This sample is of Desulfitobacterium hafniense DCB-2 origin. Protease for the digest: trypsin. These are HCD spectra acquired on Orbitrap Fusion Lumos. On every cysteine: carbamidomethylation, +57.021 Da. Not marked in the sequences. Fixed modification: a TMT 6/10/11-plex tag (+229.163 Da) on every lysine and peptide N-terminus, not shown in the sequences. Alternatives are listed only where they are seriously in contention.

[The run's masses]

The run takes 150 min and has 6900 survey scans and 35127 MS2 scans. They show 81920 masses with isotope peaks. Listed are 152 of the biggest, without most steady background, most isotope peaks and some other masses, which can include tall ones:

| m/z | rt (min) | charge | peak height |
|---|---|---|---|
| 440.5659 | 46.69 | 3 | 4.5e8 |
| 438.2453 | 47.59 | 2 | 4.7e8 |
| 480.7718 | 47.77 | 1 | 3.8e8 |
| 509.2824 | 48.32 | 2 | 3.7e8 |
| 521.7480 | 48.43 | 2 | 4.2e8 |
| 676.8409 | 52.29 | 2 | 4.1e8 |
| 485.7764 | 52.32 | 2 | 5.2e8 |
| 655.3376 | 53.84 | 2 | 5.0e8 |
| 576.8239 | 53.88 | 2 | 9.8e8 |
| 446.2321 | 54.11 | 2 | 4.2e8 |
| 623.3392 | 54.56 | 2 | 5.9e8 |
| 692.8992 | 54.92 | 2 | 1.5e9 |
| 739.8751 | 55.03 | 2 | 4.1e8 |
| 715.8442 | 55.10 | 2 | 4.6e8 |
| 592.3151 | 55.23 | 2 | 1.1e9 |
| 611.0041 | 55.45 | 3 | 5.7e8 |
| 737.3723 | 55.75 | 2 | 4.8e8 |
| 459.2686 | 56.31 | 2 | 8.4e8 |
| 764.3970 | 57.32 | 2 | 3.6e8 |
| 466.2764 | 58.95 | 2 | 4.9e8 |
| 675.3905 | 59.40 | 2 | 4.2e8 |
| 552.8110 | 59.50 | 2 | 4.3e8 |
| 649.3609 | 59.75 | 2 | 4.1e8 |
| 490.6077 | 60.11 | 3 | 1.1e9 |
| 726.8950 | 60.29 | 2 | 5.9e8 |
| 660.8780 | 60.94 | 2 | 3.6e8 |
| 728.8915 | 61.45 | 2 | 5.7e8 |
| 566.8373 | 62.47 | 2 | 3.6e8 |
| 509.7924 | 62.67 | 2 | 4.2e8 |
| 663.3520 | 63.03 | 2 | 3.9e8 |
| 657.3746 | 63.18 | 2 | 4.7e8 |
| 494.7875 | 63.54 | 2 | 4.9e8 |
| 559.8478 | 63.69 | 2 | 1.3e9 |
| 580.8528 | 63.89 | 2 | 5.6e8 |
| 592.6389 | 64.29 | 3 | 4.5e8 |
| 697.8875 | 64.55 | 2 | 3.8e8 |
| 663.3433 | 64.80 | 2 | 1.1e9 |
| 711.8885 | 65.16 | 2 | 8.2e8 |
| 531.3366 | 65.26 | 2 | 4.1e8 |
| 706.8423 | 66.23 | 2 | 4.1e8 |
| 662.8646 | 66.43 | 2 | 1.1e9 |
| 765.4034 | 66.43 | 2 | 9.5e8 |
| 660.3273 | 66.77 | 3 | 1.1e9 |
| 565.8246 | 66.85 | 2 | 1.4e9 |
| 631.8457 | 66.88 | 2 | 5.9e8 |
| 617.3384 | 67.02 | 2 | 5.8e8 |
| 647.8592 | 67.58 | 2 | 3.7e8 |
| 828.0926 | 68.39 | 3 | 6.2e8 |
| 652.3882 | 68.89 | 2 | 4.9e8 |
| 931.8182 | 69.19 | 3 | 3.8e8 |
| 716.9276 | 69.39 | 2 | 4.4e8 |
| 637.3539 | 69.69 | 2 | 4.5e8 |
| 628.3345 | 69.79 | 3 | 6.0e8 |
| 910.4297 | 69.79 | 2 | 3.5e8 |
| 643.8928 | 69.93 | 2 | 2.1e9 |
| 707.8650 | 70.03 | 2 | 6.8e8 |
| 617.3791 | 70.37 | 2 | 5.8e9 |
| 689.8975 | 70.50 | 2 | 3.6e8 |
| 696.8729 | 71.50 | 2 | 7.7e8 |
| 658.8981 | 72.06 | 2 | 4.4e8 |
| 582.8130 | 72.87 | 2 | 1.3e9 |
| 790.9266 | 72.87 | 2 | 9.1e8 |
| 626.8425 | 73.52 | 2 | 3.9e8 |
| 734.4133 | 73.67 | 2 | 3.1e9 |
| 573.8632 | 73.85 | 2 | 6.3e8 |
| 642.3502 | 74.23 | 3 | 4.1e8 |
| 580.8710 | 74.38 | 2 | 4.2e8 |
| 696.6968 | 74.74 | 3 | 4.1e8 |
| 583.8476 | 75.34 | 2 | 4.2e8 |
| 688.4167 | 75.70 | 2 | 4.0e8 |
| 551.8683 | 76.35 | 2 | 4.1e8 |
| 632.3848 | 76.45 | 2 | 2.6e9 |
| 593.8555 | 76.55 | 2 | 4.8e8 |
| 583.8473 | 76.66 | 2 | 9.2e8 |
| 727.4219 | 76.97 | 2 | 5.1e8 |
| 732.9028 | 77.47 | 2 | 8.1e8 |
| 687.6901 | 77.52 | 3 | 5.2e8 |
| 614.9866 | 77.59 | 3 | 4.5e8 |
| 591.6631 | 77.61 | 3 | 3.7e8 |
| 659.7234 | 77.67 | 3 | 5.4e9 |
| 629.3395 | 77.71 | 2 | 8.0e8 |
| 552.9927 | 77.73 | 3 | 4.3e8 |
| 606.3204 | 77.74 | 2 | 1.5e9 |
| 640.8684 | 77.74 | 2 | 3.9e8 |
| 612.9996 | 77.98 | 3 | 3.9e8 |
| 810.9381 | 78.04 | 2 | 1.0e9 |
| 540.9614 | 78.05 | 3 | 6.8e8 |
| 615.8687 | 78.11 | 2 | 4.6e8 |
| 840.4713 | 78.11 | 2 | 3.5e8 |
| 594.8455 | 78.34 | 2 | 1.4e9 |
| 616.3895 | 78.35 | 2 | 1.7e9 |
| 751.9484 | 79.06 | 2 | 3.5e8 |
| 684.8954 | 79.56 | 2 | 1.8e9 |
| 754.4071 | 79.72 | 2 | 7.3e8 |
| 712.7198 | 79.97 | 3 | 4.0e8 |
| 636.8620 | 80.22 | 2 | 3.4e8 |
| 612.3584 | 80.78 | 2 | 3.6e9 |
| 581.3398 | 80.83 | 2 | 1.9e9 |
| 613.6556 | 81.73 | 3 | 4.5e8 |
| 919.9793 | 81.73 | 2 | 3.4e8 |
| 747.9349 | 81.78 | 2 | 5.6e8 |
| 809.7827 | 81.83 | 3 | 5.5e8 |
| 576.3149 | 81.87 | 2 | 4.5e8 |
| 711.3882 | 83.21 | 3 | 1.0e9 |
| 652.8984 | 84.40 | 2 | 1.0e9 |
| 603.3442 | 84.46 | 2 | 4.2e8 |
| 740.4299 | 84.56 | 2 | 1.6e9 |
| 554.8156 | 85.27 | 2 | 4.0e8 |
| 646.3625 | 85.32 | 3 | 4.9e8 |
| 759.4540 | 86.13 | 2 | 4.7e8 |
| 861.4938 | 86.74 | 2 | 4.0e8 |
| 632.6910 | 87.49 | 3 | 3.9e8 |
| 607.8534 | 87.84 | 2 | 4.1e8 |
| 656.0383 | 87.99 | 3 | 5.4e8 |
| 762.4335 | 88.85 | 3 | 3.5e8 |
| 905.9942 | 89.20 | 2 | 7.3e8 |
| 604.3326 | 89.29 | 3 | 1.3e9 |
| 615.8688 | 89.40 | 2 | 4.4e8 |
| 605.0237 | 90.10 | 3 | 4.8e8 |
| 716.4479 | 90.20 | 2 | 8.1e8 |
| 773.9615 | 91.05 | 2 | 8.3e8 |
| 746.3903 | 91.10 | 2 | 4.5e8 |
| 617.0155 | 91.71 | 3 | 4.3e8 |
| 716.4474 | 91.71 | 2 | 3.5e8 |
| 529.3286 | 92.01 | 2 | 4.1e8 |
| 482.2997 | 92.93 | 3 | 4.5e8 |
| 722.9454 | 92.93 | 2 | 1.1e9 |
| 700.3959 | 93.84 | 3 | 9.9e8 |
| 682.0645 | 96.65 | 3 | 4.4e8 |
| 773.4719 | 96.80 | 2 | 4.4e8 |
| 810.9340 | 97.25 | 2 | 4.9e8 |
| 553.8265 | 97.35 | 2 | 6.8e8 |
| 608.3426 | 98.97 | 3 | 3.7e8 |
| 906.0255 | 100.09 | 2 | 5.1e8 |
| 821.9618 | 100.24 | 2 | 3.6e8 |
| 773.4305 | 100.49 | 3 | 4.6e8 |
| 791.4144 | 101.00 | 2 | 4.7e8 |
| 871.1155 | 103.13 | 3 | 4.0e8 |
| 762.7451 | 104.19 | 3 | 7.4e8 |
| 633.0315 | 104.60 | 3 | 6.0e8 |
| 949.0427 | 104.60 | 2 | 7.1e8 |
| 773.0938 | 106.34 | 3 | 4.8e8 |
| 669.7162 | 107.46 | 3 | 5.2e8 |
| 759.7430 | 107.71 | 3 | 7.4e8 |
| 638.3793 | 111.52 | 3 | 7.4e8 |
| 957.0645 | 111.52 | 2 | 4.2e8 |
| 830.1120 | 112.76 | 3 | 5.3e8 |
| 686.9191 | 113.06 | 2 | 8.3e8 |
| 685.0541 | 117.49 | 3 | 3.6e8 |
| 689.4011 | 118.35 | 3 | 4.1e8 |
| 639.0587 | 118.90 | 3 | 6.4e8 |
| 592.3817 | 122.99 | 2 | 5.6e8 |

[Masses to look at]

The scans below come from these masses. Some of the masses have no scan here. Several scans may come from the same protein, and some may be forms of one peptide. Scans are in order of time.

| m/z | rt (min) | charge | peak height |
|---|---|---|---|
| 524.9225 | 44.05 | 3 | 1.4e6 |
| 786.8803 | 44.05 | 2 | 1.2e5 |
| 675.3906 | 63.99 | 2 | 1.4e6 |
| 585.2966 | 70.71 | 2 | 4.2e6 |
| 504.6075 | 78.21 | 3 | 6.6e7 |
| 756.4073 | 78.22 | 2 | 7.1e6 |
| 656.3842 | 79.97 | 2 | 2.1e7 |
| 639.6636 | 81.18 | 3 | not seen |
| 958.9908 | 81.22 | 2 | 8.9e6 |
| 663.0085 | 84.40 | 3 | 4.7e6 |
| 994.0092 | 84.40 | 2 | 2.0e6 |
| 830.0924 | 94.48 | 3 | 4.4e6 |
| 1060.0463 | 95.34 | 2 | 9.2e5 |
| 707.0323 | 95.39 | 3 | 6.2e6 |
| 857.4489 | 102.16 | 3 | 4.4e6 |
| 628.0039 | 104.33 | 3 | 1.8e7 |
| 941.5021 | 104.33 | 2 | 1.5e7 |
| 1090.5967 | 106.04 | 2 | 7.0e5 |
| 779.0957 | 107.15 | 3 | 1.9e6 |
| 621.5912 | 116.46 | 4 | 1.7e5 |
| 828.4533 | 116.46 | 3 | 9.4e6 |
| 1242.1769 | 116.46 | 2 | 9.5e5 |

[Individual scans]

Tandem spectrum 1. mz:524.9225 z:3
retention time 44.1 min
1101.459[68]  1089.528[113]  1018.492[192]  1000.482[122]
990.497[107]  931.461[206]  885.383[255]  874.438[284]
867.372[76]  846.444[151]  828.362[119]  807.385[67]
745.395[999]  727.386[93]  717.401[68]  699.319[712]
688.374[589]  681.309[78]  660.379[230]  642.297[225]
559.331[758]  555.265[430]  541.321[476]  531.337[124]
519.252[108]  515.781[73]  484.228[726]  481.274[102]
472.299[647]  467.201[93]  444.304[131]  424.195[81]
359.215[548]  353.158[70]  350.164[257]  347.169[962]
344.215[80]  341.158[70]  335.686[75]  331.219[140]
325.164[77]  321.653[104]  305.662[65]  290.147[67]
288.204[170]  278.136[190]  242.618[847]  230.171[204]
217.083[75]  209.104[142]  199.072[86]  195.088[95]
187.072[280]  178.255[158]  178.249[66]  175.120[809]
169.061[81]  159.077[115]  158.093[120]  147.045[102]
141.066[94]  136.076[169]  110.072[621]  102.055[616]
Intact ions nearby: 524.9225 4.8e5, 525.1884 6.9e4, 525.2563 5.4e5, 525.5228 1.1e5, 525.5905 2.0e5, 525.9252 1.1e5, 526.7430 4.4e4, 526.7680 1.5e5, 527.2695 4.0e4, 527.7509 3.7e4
Suggested sequence: ELSQ[Deamidated]GEGSAHGDR
Estimated confidence: confident
Other possibilities: none close
Source protein: Carbamoyl phosphate synthase small chain (carA, B8FT11)
Fragment annotation: 745.395 b5 | 347.169 y3 | 242.618 y4(2+) | 175.120 y1 | 559.331 b3 | 484.228 y4 | 699.319 y7 | 472.299 b2 | 110.072 imm. H | 102.055 imm. E | 688.374 b4 | 359.215 b1 | 541.321 b3-H2O | 555.265 y5 | 874.438 b6 | 187.072 internal Q[Deamidated]G | 350.164 y7(2+) | 885.383 y9 | 660.379 a4 | 642.297 y6 | 931.461 b7 | 230.171 cleaved tag | 1018.492 b8 | 278.136 y5(2+) | 846.444 a6 | 209.104 internal AH | 331.219 a1 | 444.304 a2 | 531.337 a3 | 1000.482 b8-H2O | 158.093 y1-NH3 | 828.362 y8 | 159.077 internal SA | 1089.528 b9 | 990.497 a8 | 321.653 y6(2+) | 195.088 internal HG | 141.066 internal SA-H2O | 727.386 b5-H2O | 467.201 y4-NH3 | 199.072 internal SQ[Deamidated]-H2O | 681.309 y7-H2O | 867.372 y9-H2O | 217.083 internal SQ[Deamidated] | 341.158 y7-H2O(2+) | 353.158 internal GSAH | 717.401 a5 | 1101.459 y11 | 290.147 y2

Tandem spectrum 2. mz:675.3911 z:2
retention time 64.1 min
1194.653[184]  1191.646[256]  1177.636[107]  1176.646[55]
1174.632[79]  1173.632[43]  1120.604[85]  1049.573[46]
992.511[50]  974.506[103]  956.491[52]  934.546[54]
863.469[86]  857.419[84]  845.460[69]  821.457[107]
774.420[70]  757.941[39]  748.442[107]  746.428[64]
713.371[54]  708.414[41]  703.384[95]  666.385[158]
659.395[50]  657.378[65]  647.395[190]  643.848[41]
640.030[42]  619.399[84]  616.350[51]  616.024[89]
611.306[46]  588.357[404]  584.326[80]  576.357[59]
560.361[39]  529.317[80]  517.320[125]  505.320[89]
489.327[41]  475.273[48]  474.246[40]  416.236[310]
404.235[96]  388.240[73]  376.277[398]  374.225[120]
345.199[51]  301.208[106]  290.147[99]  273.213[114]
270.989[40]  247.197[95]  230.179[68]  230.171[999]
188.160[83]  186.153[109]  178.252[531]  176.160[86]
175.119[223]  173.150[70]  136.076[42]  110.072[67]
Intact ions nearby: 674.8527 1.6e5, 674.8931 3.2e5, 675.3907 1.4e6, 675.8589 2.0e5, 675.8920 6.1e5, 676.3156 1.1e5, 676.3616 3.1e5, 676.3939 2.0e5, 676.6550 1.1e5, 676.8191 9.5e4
Suggested sequence: ADISSAAEK
Estimated confidence: confident
Other possibilities: none close
Source protein: Carbamoyl phosphate synthase small chain (carA, B8FT11)
Fragment annotation: 230.171 cleaved tag | 588.357 a4 | 376.277 y1 | 416.236 b2 | 647.395 y4 | 666.385 precursor-H2O(2+) | 273.213 a1 | 821.457 y6 | 301.208 b1 | 974.506 b8 | 703.384 b5 | 505.320 y2 | 529.317 b3 | 388.240 a2 | 774.420 b6 | 845.460 b7 | 746.428 a6 | 576.357 y3 | 934.546 y7 | 956.491 b8-H2O | 616.350 b4 | 1049.573 y8

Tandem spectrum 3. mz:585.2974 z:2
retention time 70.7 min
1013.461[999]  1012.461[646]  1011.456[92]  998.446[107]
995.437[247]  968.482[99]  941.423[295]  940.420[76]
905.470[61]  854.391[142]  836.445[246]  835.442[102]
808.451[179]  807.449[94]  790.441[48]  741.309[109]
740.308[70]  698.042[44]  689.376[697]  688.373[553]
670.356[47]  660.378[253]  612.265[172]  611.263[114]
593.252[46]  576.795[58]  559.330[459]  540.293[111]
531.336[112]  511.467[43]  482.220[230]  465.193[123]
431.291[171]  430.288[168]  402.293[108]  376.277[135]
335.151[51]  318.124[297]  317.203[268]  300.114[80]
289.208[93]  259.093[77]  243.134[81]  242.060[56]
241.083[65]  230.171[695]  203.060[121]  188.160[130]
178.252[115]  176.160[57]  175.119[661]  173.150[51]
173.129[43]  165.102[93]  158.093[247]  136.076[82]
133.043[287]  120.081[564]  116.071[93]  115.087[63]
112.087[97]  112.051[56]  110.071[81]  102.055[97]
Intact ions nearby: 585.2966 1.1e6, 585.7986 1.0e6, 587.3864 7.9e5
Suggested sequence: SLEEFCR
Estimated confidence: confident
Other possibilities: none close
Source protein: Carbamoyl phosphate synthase small chain (carA, B8FT11)
Fragment annotation: 230.171 cleaved tag | 175.119 y1 | 120.081 imm. F | 688.373 b4 | 559.330 b3 | 318.124 y2-NH3 | 133.043 imm. C(cam) | 317.203 b1 | 660.378 a4 | 158.093 y1-NH3 | 482.220 y3 | 430.288 b2 | 465.193 y3-NH3 | 611.263 y4 | 531.336 a3 | 402.293 a2 | 835.442 b5 | 112.087 imm. R-NH3 | 102.055 imm. E | 807.449 a5 | 289.208 a1 | 740.308 y5 | 335.151 y2 | 670.356 b4-H2O | 593.252 y4-H2O

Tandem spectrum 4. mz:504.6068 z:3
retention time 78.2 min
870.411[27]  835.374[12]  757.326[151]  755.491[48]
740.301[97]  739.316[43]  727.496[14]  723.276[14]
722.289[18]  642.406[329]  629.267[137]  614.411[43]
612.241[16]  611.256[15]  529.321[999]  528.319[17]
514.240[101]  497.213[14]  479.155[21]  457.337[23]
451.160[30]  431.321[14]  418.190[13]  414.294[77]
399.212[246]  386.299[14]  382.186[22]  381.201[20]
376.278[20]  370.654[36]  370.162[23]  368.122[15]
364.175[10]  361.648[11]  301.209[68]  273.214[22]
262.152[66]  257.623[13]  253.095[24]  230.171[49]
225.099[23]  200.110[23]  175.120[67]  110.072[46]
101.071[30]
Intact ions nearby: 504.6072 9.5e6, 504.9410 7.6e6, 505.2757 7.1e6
Suggested sequence: ALDLLQDDHSR
Estimated confidence: confident
Other possibilities: none close
Source protein: Methyltransferase FkbM family (Dhaf_4179, B8FTU5)
Fragment annotation: 529.321 b3 | 642.406 b4 | 399.212 y3 | 757.326 y6 | 629.267 y5 | 514.240 y4 | 740.301 y6-NH3 | 414.294 b2 | 301.209 b1 | 175.120 y1 | 262.152 y2 | 230.171 cleaved tag | 755.491 b5 | 110.072 imm. H | 739.316 y6-H2O | 614.411 a4 | 370.654 y6-NH3(2+) | 101.071 imm. Q | 870.411 y7 | 253.095 internal DH | 225.099 internal HS | 370.162 y6-H2O(2+) | 200.110 y3(2+) | 382.186 y3-NH3 | 273.214 a1 | 381.201 y3-H2O | 612.241 y5-NH3 | 368.122 internal DDH | 611.256 y5-H2O | 727.496 a5 | 386.299 a2 | 497.213 y4-NH3 | 257.623 y4(2+)

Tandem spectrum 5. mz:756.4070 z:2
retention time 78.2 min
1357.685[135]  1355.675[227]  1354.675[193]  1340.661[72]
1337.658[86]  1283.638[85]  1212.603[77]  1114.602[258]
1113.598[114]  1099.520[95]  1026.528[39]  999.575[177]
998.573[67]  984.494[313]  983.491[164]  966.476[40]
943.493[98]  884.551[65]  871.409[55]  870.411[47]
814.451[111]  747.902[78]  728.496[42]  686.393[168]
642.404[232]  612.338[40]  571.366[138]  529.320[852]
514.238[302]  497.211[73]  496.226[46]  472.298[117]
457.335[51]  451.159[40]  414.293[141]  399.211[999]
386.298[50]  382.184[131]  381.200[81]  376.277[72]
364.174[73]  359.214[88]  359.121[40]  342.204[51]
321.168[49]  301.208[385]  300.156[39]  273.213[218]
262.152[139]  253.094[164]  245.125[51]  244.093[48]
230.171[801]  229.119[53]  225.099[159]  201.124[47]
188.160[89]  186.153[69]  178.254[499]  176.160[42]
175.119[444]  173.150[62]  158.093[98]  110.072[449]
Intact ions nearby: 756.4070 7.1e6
Same neutral mass as scan 4, in a different charge state and at about the same time. Shared peaks include that scan's b2, b3, b4, y1, y2, y3, y4 and y7.
Suggested sequence: ALDLLQDDHSR
Estimated confidence: confident
Other possibilities: none close
Source protein: Methyltransferase FkbM family (Dhaf_4179, B8FTU5)
Fragment annotation: 399.211 y3 | 529.320 b3 | 230.171 cleaved tag | 110.072 imm. H | 175.119 y1 | 301.208 b1 | 514.238 y4 | 642.404 b4 | 273.213 a1 | 983.491 y8 | 253.094 internal DH | 225.099 internal HS | 414.293 b2 | 262.152 y2 | 382.184 y3-NH3 | 1113.598 b8 | 158.093 y1-NH3 | 381.200 y3-H2O | 497.211 y4-NH3 | 998.573 b7 | 229.119 internal LD | 245.125 y2-NH3 | 342.204 internal LDL | 386.298 a2 | 244.093 internal QD | 870.411 y7 | 201.124 internal LD-CO | 496.226 y4-H2O | 359.121 internal QDD

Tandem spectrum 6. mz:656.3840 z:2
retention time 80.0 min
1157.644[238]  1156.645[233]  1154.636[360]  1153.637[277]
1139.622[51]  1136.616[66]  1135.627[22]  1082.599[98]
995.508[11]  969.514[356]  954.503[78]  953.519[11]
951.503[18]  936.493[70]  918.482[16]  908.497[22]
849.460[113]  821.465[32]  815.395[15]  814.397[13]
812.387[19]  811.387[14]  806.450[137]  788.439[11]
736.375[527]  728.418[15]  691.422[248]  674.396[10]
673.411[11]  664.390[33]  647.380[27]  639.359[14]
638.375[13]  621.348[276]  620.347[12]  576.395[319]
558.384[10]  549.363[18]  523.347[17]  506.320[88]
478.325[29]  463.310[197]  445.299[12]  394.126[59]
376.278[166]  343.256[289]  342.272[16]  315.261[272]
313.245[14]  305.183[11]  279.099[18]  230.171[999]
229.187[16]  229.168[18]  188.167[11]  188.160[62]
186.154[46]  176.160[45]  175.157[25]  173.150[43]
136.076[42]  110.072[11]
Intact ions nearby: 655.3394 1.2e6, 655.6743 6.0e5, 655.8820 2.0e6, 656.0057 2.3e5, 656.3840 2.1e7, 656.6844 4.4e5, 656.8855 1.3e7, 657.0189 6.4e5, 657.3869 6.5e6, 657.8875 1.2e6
Suggested sequence: IYDDLSK
Estimated confidence: confident
Other possibilities: none close
Source protein: Methyltransferase FkbM family (Dhaf_4179, B8FTU5)
Fragment annotation: 230.171 cleaved tag | 736.375 b4 | 969.514 y6 | 576.395 y3 | 343.256 b1 | 621.348 b3 | 315.261 a1 | 691.422 y4 | 463.310 y2 | 376.278 y1 | 806.450 y5 | 849.460 b5 | 506.320 b2 | 936.493 b6 | 394.126 internal YDD | 136.076 imm. Y | 821.465 a5 | 478.325 a2 | 647.380 precursor-H2O(2+) | 908.497 a6 | 951.503 y6-H2O | 279.099 internal YD | 918.482 b6-H2O | 445.299 y2-H2O | 788.439 y5-H2O | 673.411 y4-H2O | 558.384 y3-H2O | 674.396 y4-NH3

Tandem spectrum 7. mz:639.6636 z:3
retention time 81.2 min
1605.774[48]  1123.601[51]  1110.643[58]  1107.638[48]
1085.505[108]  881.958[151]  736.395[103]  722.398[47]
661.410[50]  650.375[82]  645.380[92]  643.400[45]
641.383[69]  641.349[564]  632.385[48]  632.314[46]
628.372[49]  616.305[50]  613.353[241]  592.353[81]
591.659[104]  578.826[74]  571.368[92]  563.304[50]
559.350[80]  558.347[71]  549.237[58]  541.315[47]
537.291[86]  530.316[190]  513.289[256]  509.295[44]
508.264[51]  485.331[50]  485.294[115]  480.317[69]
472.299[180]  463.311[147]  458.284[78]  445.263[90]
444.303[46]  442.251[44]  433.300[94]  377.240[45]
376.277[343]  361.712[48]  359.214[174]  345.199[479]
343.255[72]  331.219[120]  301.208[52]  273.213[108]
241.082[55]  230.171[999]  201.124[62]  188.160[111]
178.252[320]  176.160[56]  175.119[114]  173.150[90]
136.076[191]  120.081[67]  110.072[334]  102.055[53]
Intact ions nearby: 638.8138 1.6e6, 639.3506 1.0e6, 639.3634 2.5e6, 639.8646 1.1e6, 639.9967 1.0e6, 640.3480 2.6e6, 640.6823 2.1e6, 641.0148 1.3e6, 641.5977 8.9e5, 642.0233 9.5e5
Suggested sequence: ASGLSYCDLEESK
Estimated confidence: probable
Other possibilities: none close
Source protein: Methyltransferase FkbM family (Dhaf_4179, B8FTU5)
Fragment annotation: 230.171 cleaved tag | 376.277 y1 | 136.076 imm. Y | 463.311 y2 | 273.213 a1 | 645.380 b5 | 445.263 b3 | 592.353 y3 | 558.347 b4 | 102.055 imm. E | 301.208 b1

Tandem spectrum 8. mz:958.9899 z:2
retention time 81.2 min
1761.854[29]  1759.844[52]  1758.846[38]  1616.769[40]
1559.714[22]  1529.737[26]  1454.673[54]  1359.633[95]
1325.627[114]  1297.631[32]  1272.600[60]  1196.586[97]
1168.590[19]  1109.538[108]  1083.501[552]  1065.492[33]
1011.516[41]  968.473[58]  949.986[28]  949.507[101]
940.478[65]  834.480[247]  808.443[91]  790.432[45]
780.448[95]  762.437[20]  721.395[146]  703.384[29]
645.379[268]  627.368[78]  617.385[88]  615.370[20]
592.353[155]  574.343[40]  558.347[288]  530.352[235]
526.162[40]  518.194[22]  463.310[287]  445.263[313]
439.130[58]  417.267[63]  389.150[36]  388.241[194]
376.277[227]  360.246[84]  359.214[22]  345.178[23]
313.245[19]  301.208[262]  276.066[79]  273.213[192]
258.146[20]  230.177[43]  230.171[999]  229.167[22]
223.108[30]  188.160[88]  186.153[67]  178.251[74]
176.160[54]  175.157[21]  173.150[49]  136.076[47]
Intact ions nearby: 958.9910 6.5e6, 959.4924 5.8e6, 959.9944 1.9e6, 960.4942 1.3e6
Same neutral mass as scan 7, in a different charge state and at about the same time. Recurring here: scan 7's b1, b3, b4, b5, y1, y2 and y3.
Suggested sequence: ASGLSYCDLEESK
Estimated confidence: confident
Other possibilities: none close
Source protein: Methyltransferase FkbM family (Dhaf_4179, B8FTU5)
Fragment annotation: 230.171 cleaved tag | 1083.501 b8 | 445.263 b3 | 558.347 b4 | 463.310 y2 | 645.379 b5 | 301.208 b1 | 834.480 y5 | 530.352 a4 | 376.277 y1 | 388.241 b2 | 273.213 a1 | 592.353 y3 | 721.395 y4 | 1325.627 b10 | 1109.538 y7 | 949.507 y6 | 1196.586 b9 | 780.448 a6 | 1359.633 y9 | 808.443 b6 | 617.385 a5 | 360.246 a2 | 276.066 internal CD | 627.368 b5-H2O | 940.478 a7 | 417.267 a3 | 1272.600 y8 | 968.473 b7 | 439.130 internal YCD | 1454.673 b11 | 136.076 imm. Y | 790.432 b6-H2O | 574.343 y3-H2O | 1616.769 y12 | 526.162 internal SYCD | 389.150 internal CDL | 1065.492 b8-H2O | 1297.631 a10 | 703.384 y4-H2O | 949.986 precursor-H2O(2+) | 1529.737 y11 | 345.178 internal SGLS | 518.194 internal CDLE | 258.146 internal SGL | 1168.590 a9

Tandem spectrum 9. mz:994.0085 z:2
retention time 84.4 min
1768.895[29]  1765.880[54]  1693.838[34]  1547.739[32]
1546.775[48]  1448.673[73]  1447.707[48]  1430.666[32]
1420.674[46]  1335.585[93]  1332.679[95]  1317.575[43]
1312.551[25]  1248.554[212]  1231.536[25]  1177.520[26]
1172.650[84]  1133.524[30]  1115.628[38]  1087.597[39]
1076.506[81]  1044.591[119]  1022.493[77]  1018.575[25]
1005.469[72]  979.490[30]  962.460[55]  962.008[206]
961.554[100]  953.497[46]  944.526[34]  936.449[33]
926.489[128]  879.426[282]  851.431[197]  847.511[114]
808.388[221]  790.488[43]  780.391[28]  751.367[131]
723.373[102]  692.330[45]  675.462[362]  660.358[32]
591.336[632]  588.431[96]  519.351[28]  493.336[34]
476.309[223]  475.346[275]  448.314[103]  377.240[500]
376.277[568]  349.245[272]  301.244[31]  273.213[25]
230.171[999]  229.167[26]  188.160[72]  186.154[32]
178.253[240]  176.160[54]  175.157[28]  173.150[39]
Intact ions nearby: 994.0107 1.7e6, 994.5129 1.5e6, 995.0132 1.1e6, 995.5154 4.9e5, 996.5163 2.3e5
Suggested sequence: FVDCGAM[Oxidation]NGDSLVK
Estimated confidence: confident
Other possibilities: none close
Source protein: Methyltransferase FkbM family (Dhaf_4179, B8FTU5)
Fragment annotation: 230.171 cleaved tag | 591.336 b3 | 376.277 y1 | 377.240 b1 | 675.462 y4 | 879.426 b6 | 475.346 y2 | 349.245 a1 | 476.309 b2 | 808.388 b5 | 1248.554 b10-CH4SO | 962.008 precursor-CH4SO(2+) | 851.431 a6 | 751.367 b4 | 1044.591 y8-CH4SO | 847.511 y6 | 448.314 a2 | 723.373 a4 | 961.554 y7 | 588.431 y3 | 1332.679 y11-CH4SO | 1335.585 b11-CH4SO | 1172.650 y10-CH4SO | 1076.506 b8-CH4SO | 1448.673 b12-CH4SO | 962.460 b7-CH4SO | 1546.775 y13-CH4SO | 1447.707 y12-CH4SO | 790.488 y5 | 1115.628 y9-CH4SO | 944.526 y7-NH3 | 1547.739 b13-CH4SO | 1133.524 b9-CH4SO | 780.391 a5 | 1312.551 b10

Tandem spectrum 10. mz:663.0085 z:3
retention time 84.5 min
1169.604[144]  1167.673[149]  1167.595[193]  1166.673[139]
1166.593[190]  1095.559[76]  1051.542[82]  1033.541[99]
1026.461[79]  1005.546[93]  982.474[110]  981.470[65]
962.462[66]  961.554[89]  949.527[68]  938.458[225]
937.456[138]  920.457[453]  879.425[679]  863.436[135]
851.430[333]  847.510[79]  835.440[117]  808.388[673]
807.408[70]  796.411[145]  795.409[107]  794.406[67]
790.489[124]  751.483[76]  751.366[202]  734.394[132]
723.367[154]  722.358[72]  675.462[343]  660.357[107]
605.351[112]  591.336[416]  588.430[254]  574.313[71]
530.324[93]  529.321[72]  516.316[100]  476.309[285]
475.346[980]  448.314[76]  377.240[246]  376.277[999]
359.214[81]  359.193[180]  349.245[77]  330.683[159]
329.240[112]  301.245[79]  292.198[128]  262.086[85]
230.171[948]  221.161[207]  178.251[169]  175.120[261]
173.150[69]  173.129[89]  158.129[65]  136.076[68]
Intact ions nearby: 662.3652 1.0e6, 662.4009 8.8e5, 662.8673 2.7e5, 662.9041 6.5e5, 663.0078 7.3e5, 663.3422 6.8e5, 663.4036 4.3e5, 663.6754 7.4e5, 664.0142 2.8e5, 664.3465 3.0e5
Same neutral mass as scan 9, at another charge and at about the same time. Shared peaks include scan 9's b6, y1, y2, y3, y4, y5, y6 and y7.
Suggested sequence: FVDCGAM[Oxidation]NGDSLVK
Estimated confidence: confident
Other possibilities: none close
Source protein: Methyltransferase FkbM family (Dhaf_4179, B8FTU5)
Fragment annotation: 376.277 y1 | 475.346 y2 | 230.171 cleaved tag | 879.425 b6 | 808.388 b5 | 591.336 b3 | 675.462 y4 | 851.430 a6 | 476.309 b2 | 588.430 y3 | 377.240 b1 | 751.366 b4 | 723.367 a4 | 790.489 y5 | 961.554 y7 | 262.086 internal M[Oxidation]N | 1026.461 b7 | 847.510 y6 | 349.245 a1 | 448.314 a2 | 962.462 b7-CH4SO

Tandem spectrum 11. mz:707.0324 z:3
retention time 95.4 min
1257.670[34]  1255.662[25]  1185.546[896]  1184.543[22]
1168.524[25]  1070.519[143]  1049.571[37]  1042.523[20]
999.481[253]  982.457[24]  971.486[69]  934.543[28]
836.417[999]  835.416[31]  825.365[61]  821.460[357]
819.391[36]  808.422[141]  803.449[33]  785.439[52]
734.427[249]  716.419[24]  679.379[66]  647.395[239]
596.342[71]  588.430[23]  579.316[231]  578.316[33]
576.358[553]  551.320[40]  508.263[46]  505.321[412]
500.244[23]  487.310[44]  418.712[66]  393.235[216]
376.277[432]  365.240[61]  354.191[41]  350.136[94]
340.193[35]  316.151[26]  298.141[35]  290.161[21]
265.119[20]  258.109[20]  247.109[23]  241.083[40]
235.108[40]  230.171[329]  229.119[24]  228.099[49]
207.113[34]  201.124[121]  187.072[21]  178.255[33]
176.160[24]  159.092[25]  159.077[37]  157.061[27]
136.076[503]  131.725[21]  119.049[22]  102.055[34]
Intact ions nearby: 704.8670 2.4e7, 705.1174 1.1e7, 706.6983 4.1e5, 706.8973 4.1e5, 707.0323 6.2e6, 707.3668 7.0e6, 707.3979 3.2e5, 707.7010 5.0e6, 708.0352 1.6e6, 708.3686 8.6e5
Relative to scan 2, this peptide measures about 769.31 Da heavier. Shared peaks include that scan's y1, y2, y3, y4, y6, y7 and y8. Shifted by that mass: that scan's b1 to 1070.519 (b6 here), b2 to 1185.546 (b7 here).
Suggested sequence: YWQEYADISSAAEK
Estimated confidence: confident
Other possibilities: none close
Source protein: Carbamoyl phosphate synthase small chain (carA, B8FT11)
Fragment annotation: 836.417 b4 | 1185.546 b7 | 576.358 y3 | 136.076 imm. Y | 376.277 y1 | 505.321 y2 | 821.460 y6 | 230.171 cleaved tag | 999.481 b5 | 734.427 y5 | 647.395 y4 | 579.316 b2 | 393.235 b1 | 1070.519 b6 | 808.422 a4 | 201.124 internal IS | 350.136 internal YAD | 971.486 a5 | 679.379 a3 | 365.240 a1 | 487.310 y2-H2O | 235.108 internal YA | 551.320 a2 | 159.077 internal SA | 1049.571 y8 | 819.391 b4-NH3 | 298.141 internal DIS-H2O | 207.113 internal YA-CO | 102.055 imm. E | 803.449 y6-H2O | 934.543 y7 | 316.151 internal DIS | 1168.524 b7-NH3 | 159.092 imm. W | 229.119 internal DI | 716.419 y5-H2O | 982.457 b5-NH3 | 187.072 internal AD | 1042.523 a6 | 258.109 internal QE

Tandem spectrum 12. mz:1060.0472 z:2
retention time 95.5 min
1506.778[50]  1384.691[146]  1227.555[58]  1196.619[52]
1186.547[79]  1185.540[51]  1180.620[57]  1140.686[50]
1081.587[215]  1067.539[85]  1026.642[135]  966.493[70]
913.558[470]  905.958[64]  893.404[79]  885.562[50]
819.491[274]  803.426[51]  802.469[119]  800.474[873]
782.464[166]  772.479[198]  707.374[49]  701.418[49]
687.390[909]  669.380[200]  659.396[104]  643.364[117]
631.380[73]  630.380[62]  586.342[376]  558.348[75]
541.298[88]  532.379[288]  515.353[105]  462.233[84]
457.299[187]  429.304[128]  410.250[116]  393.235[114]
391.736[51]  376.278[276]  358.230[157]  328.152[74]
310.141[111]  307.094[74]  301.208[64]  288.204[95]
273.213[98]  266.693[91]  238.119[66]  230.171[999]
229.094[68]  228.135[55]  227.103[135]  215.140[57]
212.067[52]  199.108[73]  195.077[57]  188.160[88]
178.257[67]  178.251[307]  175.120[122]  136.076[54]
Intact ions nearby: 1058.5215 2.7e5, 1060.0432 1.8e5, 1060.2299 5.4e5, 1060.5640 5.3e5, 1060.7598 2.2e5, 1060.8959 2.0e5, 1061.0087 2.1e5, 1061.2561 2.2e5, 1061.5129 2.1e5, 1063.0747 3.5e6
Same neutral mass as scan 11, at another charge and at about the same time. The peaks in common include scan 11's b1, b7 and y1.
Suggested sequence: YWQEYADISSAAEK
Estimated confidence: probable
Other possibilities: none close
Source protein: Carbamoyl phosphate synthase small chain (carA, B8FT11)
Fragment annotation: 230.171 cleaved tag | 376.278 y1 | 393.235 b1 | 558.348 y3-H2O | 136.076 imm. Y | 1185.540 b7 | 707.374 b3

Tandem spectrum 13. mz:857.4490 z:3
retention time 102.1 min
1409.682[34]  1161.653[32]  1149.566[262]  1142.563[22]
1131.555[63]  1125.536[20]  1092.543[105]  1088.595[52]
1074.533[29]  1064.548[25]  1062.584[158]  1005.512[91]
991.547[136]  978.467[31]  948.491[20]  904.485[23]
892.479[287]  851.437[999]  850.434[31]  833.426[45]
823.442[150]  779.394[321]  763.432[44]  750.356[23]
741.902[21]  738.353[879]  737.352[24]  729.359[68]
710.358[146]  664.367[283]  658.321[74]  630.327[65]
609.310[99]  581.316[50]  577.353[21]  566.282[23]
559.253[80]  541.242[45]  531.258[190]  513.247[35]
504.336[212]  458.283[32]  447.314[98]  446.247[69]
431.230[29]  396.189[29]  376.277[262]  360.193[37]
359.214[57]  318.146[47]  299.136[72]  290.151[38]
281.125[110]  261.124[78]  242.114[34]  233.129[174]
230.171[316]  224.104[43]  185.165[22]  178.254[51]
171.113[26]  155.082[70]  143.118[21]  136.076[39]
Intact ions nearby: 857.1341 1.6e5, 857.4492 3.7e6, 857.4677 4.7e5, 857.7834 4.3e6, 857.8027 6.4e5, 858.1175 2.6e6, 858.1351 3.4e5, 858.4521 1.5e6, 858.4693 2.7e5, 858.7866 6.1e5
Suggested sequence: ESYEIPGSGPYVAVLDCGAK
Estimated confidence: confident
Other possibilities: none close
Source protein: Carbamoyl phosphate synthase small chain (carA, B8FT11)
Fragment annotation: 851.437 b5 | 738.353 b4 | 779.394 y5 | 230.171 cleaved tag | 892.479 y6 | 664.367 y4 | 376.277 y1 | 1149.566 b9 | 504.336 y3 | 233.129 internal PY-CO | 1062.584 y8 | 823.442 a5 | 710.358 a4 | 991.547 y7 | 1092.543 b8 | 609.310 b3 | 447.314 y2 | 1005.512 b7 | 559.253 internal PGSGPY | 261.124 internal PY | 299.136 internal PGSG | 155.082 internal PG | 446.247 b2 | 1131.555 b9-H2O | 359.214 b1 | 581.316 a3 | 318.146 internal GPY | 833.426 b5-H2O | 224.104 internal PGS-H2O | 136.076 imm. Y | 360.193 internal PYV | 242.114 internal PGS | 1409.682 b11 | 1161.653 y9 | 396.189 internal PGSGP | 1074.533 b8-H2O | 431.230 internal PYVA | 171.113 internal VA | 1064.548 a8 | 143.118 internal VA-CO | 948.491 b6

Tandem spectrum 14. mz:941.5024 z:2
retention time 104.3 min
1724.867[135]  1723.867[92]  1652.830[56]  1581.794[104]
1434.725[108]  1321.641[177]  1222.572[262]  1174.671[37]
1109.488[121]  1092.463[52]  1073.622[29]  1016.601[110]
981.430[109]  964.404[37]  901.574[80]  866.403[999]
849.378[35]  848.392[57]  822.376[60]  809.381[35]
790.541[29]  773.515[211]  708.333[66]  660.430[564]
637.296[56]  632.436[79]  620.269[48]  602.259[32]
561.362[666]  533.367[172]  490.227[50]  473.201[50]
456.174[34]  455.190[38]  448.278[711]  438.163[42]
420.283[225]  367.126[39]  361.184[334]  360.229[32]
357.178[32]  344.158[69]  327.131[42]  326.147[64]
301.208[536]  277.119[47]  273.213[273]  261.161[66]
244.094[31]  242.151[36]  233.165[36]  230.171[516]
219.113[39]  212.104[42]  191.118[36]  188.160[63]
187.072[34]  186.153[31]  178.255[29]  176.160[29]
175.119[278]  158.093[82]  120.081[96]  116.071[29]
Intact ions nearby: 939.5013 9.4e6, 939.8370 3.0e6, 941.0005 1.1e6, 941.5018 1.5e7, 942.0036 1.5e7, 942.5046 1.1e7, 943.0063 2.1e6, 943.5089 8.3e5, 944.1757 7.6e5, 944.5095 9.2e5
Suggested sequence: AFLVLQDGTAFEGER
Estimated confidence: confident
Other possibilities: none close
Source protein: Carbamoyl phosphate synthase small chain (carA, B8FT11)
Fragment annotation: 866.403 y8 | 448.278 b2 | 561.362 b3 | 660.430 b4 | 301.208 b1 | 230.171 cleaved tag | 361.184 y3 | 175.119 y1 | 273.213 a1 | 1222.572 y11 | 420.283 a2 | 773.515 b5 | 1321.641 y12 | 533.367 a3 | 1109.488 y10 | 1016.601 b7 | 981.430 y9 | 1434.725 y13 | 1581.794 y14 | 120.081 imm. F | 158.093 y1-NH3 | 901.574 b6 | 632.436 a4 | 344.158 y3-NH3 | 261.161 internal FL | 708.333 y6 | 848.392 y8-H2O | 637.296 y5 | 1092.463 y10-NH3 | 473.201 y4-NH3 | 490.227 y4 | 620.269 y5-NH3 | 277.119 internal FE | 219.113 internal AF | 964.404 y9-NH3 | 1174.671 b9 | 242.151 internal LQ | 233.165 internal FL-CO | 191.118 internal AF-CO | 849.378 y8-NH3 | 809.381 y7 | 187.072 internal EG | 357.178 internal LQD | 360.229 internal FLV | 244.094 internal QD | 1073.622 b8

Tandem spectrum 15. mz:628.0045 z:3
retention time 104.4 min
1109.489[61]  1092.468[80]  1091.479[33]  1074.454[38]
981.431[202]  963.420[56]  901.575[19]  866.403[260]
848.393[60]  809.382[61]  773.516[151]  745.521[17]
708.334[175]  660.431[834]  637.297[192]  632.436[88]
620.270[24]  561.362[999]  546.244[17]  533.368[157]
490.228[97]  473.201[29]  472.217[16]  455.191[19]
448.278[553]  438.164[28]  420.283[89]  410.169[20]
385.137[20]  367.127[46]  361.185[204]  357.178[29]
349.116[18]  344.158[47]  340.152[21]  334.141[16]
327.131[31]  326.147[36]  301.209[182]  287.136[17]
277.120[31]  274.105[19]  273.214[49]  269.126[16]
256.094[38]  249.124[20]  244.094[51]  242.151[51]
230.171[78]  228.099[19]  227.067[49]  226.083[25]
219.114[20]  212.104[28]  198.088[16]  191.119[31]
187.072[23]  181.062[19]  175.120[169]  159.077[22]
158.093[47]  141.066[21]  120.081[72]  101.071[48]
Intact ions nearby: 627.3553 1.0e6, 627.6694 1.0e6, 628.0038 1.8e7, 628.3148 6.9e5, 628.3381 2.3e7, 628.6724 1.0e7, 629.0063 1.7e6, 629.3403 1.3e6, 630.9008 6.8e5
The same neutral mass as scan 14, at another charge and at about the same time. The peaks in common include that scan's y3, y4, y5, y6, y7, y8, y9 and y10.
Suggested sequence: AFLVLQDGTAFEGER
Estimated confidence: confident
Other possibilities: none close
Source protein: Carbamoyl phosphate synthase small chain (carA, B8FT11)
Fragment annotation: 561.362 b3 | 660.431 b4 | 448.278 b2 | 866.403 y8 | 361.185 y3 | 981.431 y9 | 637.297 y5 | 301.209 b1 | 708.334 y6 | 175.120 y1 | 533.368 a3 | 773.516 b5 | 490.228 y4 | 420.283 a2 | 632.436 a4 | 1092.468 y10-NH3 | 230.171 cleaved tag | 120.081 imm. F | 1109.489 y10 | 809.382 y7 | 848.393 y8-H2O | 963.420 y9-H2O | 244.094 internal QD | 242.151 internal LQ | 273.214 a1 | 101.071 imm. Q | 158.093 y1-NH3 | 344.158 y3-NH3 | 256.094 internal DGT-H2O | 1091.479 y10-H2O | 191.119 internal AF-CO | 277.120 internal FE | 357.178 internal LQD | 473.201 y4-NH3 | 620.270 y5-NH3 | 187.072 internal EG | 159.077 internal GT | 141.066 internal GT-H2O | 249.124 internal FE-CO | 219.114 internal AF | 901.575 b6 | 274.105 internal DGT | 745.521 a5 | 287.136 y2-NH3 | 546.244 y10-H2O(2+) | 472.217 y4-H2O | 334.141 internal FEG

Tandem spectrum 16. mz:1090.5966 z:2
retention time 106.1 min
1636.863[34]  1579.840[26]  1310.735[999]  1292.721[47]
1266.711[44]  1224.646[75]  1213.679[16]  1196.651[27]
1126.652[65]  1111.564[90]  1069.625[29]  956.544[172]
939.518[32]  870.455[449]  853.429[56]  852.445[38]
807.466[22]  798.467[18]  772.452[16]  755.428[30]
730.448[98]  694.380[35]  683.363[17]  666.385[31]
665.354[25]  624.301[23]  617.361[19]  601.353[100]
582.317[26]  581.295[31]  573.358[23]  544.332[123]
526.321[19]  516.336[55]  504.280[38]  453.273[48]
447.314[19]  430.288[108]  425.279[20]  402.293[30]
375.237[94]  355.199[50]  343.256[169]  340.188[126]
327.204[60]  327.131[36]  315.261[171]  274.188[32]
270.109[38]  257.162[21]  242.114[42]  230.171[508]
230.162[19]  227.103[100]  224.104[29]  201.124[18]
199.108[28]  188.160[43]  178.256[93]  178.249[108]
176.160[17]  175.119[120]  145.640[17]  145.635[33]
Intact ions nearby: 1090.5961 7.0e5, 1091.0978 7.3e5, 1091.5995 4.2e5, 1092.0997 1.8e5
Suggested sequence: ISNGPGDPSGLPELIETVR
Estimated confidence: confident
Other possibilities: none close
Source protein: Carbamoyl phosphate synthase small chain (carA, B8FT11)
Fragment annotation: 1310.735 y12 | 230.171 cleaved tag | 870.455 b7 | 956.544 y8 | 315.261 a1 | 343.256 b1 | 340.188 internal LPE | 544.332 b3 | 175.119 y1 | 430.288 b2 | 601.353 b4 | 227.103 internal PE | 730.448 y6 | 375.237 y3 | 1111.564 b10 | 1224.646 b11 | 1126.652 y10 | 853.429 b7-NH3 | 516.336 a3 | 355.199 internal PSGL | 453.273 internal LPEL | 1292.721 y12-H2O | 242.114 internal PSG | 270.109 internal PGD | 852.445 b7-H2O | 504.280 y4 | 327.131 internal GPGD | 1636.863 y16 | 274.188 y2 | 939.518 y8-NH3 | 581.295 internal PSGLPE | 402.293 a2 | 755.428 b6 | 224.104 internal PSG-H2O | 1069.625 y9 | 199.108 internal PE-CO | 1196.651 y11-NH3 | 1579.840 y15 | 582.317 internal PELIE | 573.358 a4 | 257.162 y2-NH3 | 617.361 y5 | 526.321 b3-H2O | 201.124 internal TV | 683.363 internal PELIET | 1213.679 y11

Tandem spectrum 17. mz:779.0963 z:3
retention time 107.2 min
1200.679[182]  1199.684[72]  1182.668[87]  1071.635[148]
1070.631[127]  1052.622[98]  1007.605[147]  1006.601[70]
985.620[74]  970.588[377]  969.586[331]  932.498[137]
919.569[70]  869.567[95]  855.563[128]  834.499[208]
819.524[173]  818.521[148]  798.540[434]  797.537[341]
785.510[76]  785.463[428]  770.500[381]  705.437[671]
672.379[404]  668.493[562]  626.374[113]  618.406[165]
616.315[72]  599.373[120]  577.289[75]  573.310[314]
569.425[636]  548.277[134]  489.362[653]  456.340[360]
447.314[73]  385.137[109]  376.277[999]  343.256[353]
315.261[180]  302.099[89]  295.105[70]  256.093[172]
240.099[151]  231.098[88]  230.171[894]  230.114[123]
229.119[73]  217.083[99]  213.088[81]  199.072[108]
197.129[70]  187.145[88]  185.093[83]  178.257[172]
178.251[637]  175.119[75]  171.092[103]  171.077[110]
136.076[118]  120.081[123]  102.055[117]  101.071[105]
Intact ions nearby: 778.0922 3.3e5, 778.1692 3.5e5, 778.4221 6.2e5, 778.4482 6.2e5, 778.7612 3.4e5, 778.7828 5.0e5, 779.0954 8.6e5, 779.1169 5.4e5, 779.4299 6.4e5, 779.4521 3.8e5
Suggested sequence: LDDVLM[Oxidation]ENNIVPTM[Oxidation]IK
Estimated confidence: confident
Other possibilities: none close
Source protein: Methyltransferase FkbM family (Dhaf_4179, B8FTU5)
Fragment annotation: 376.277 y1 | 230.171 cleaved tag | 489.362 y2 | 785.463 b5 | 672.379 b4 | 770.500 y5-CH4SO | 343.256 b1 | 573.310 b3 | 834.499 y5 | 315.261 a1 | 932.498 b6 | 102.055 imm. E | 869.567 y6-CH4SO
Further peaks fit a co-eluting peptide: IILVEGDTEQSTLSELK/3 at m/z 778.45, with 456.340 b2 | 569.425 b3 | 618.406 y3 | 668.493 b4 | 705.437 y4 | 797.537 b5 | 818.521 y5 | 919.569 y6 | 969.586 b7 | 1006.601 y7 | 1070.631 b8 | 1199.684 b9

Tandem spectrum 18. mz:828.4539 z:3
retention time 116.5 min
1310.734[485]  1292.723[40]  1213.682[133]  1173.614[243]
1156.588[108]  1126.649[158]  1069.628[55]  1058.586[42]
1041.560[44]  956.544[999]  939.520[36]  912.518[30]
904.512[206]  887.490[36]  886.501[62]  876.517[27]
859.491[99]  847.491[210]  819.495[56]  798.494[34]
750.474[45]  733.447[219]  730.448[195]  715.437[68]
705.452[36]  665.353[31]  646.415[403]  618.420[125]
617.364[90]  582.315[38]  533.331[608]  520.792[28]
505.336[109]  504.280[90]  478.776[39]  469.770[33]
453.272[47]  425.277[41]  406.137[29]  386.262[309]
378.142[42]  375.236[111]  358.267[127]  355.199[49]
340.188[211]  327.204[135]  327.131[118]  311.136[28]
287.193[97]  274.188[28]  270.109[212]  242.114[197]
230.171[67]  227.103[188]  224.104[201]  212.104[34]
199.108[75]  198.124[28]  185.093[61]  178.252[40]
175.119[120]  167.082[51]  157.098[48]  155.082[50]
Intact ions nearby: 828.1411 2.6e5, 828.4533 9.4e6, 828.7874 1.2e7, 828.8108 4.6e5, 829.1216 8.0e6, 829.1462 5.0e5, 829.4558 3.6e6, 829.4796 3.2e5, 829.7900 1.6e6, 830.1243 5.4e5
Compared with scan 16, this peptide measures about 303.16 Da heavier. Recurring here: that scan's y4, y5, y6, y8, y9, y10, y11 and y12. Shifted by that mass: scan 16's b1 to 646.415 (b4 here), b2 to 733.447 (b5 here), b3 to 847.491 (b6 here), b4 to 904.512 (b7 here), b6 to 1058.586 (b9 here).
Suggested sequence: GVFISNGPGDPSGLPELIETVR
Estimated confidence: confident
Other possibilities: none close
Source protein: Carbamoyl phosphate synthase small chain (carA, B8FT11)
Fragment annotation: 956.544 y8 | 533.331 b3 | 1310.734 y12 | 646.415 b4 | 386.262 b2 | 1173.614 b10 | 733.447 b5 | 270.109 internal PGD | 340.188 internal LPE | 847.491 b6 | 904.512 b7 | 224.104 internal PSG-H2O | 242.114 internal PSG | 730.448 y6 | 227.103 internal PE | 1126.649 y10 | 1213.682 y11 | 358.267 a2 | 618.420 a4 | 175.119 y1 | 327.131 internal GPGD | 375.236 y3 | 505.336 a3 | 1156.588 b10-NH3 | 859.491 y7 | 287.193 b1 | 617.364 y5 | 504.280 y4 | 199.108 internal PE-CO | 715.437 b5-H2O | 230.171 cleaved tag | 886.501 b7-H2O | 185.093 internal PS | 819.495 a6 | 1069.628 y9 | 167.082 internal PS-H2O | 155.082 internal GP | 355.199 internal PSGL | 157.098 internal PS-CO | 453.272 internal LPEL | 1041.560 b9-NH3 | 1058.586 b9 | 1292.723 y12-H2O | 478.776 y8(2+) | 582.315 internal PELIE | 939.520 y8-NH3 | 705.452 a5 | 887.490 b7-NH3 | 212.104 internal GPG | 469.770 y8-H2O(2+) | 274.188 y2 | 876.517 a7

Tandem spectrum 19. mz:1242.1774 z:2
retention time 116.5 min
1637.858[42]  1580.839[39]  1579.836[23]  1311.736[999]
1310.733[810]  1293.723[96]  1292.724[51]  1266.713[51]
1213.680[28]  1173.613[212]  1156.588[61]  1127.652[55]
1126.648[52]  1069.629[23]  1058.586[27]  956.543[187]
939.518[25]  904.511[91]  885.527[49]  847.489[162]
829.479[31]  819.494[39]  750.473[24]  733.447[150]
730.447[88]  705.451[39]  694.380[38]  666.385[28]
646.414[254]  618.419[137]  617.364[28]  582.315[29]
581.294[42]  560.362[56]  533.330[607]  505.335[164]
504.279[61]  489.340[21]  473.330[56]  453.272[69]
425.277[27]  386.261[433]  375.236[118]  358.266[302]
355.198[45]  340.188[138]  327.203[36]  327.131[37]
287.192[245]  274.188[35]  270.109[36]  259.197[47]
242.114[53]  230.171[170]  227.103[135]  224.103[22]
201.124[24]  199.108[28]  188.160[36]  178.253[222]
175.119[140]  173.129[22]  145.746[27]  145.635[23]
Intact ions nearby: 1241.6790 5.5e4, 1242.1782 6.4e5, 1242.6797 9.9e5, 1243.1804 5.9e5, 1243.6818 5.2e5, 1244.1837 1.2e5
Same neutral mass as scan 18, in a different charge state and at about the same time. Recurring here: that scan's y4, y5, y6, y8, y9, y10, y11 and y12.
Suggested sequence: GVFISNGPGDPSGLPELIETVR
Estimated confidence: confident
Other possibilities: none close
Source protein: Carbamoyl phosphate synthase small chain (carA, B8FT11)
Fragment annotation: 1311.736 y12 iso1 | 1310.733 y12 | 533.330 b3 | 386.261 b2 | 358.266 a2 | 646.414 b4 | 287.192 b1 | 1173.613 b10 | 956.543 y8 | 230.171 cleaved tag | 505.335 a3 | 847.489 b6 | 733.447 b5 | 175.119 y1 | 340.188 internal LPE | 618.419 a4 | 227.103 internal PE | 375.236 y3 | 904.511 b7 | 730.447 y6 | 453.272 internal LPEL | 1156.588 b10-NH3 | 504.279 y4 | 1127.652 y10 iso1 | 242.114 internal PSG | 1126.648 y10 | 1292.724 y12-H2O | 259.197 a1 | 355.198 internal PSGL | 581.294 internal PSGLPE | 705.451 a5 | 1580.839 y15 iso1 | 819.494 a6 | 327.131 internal GPGD | 270.109 internal PGD | 274.188 y2 | 829.479 b6-H2O | 582.315 internal PELIE | 199.108 internal PE-CO | 1213.680 y11 | 617.364 y5 | 1058.586 b9 | 939.518 y8-NH3 | 201.124 internal IS | 1069.629 y9 | 1579.836 y15 | 224.103 internal PSG-H2O | 173.129 internal IS-CO

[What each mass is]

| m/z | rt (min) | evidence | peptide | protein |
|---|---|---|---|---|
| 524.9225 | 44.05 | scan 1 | ELSQ[Deamidated]GEGSAHGDR | carA |
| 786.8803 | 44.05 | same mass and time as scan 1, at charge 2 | ELSQ[Deamidated]GEGSAHGDR | carA |
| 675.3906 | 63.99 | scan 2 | ADISSAAEK | carA |
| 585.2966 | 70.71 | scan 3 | SLEEFCR | carA |
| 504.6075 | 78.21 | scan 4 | ALDLLQDDHSR | Methyltransferase FkbM family (B8FTU5) |
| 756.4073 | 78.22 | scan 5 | ALDLLQDDHSR | Methyltransferase FkbM family (B8FTU5) |
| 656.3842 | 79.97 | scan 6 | IYDDLSK | Methyltransferase FkbM family (B8FTU5) |
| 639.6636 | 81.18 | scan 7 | ASGLSYCDLEESK | Methyltransferase FkbM family (B8FTU5) |
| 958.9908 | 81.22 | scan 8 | ASGLSYCDLEESK | Methyltransferase FkbM family (B8FTU5) |
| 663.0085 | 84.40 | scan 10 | FVDCGAM[Oxidation]NGDSLVK | Methyltransferase FkbM family (B8FTU5) |
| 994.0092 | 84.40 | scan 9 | FVDCGAM[Oxidation]NGDSLVK | Methyltransferase FkbM family (B8FTU5) |
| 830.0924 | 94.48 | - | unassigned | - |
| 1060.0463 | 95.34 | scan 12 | YWQEYADISSAAEK | carA |
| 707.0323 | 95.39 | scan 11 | YWQEYADISSAAEK | carA |
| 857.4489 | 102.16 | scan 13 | ESYEIPGSGPYVAVLDCGAK | carA |
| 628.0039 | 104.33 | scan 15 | AFLVLQDGTAFEGER | carA |
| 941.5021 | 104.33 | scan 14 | AFLVLQDGTAFEGER | carA |
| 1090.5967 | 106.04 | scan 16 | ISNGPGDPSGLPELIETVR | carA |
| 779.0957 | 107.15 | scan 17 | LDDVLM[Oxidation]ENNIVPTM[Oxidation]IK | Methyltransferase FkbM family (B8FTU5) |
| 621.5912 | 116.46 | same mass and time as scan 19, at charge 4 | GVFISNGPGDPSGLPELIETVR | carA |
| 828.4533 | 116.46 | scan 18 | GVFISNGPGDPSGLPELIETVR | carA |
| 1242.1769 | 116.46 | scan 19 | GVFISNGPGDPSGLPELIETVR | carA |

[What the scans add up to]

- Scans 1, 2, 3, 11, 12, 13, 14, 15, 16, 18 and 19: 8 peptides of Carbamoyl phosphate synthase small chain (carA, B8FT11). These scans cover residues 2-16, 87-106, 145-158, 170-189 and 222-243 of its 367 residues.
- Scans 4, 5, 6, 7, 8, 9, 10 and 17: 5 peptides of Methyltransferase FkbM family (Dhaf_4179, B8FTU5). These scans cover residues 159-169, 210-223, 242-248, 281-293 and 312-327 of its 397 residues.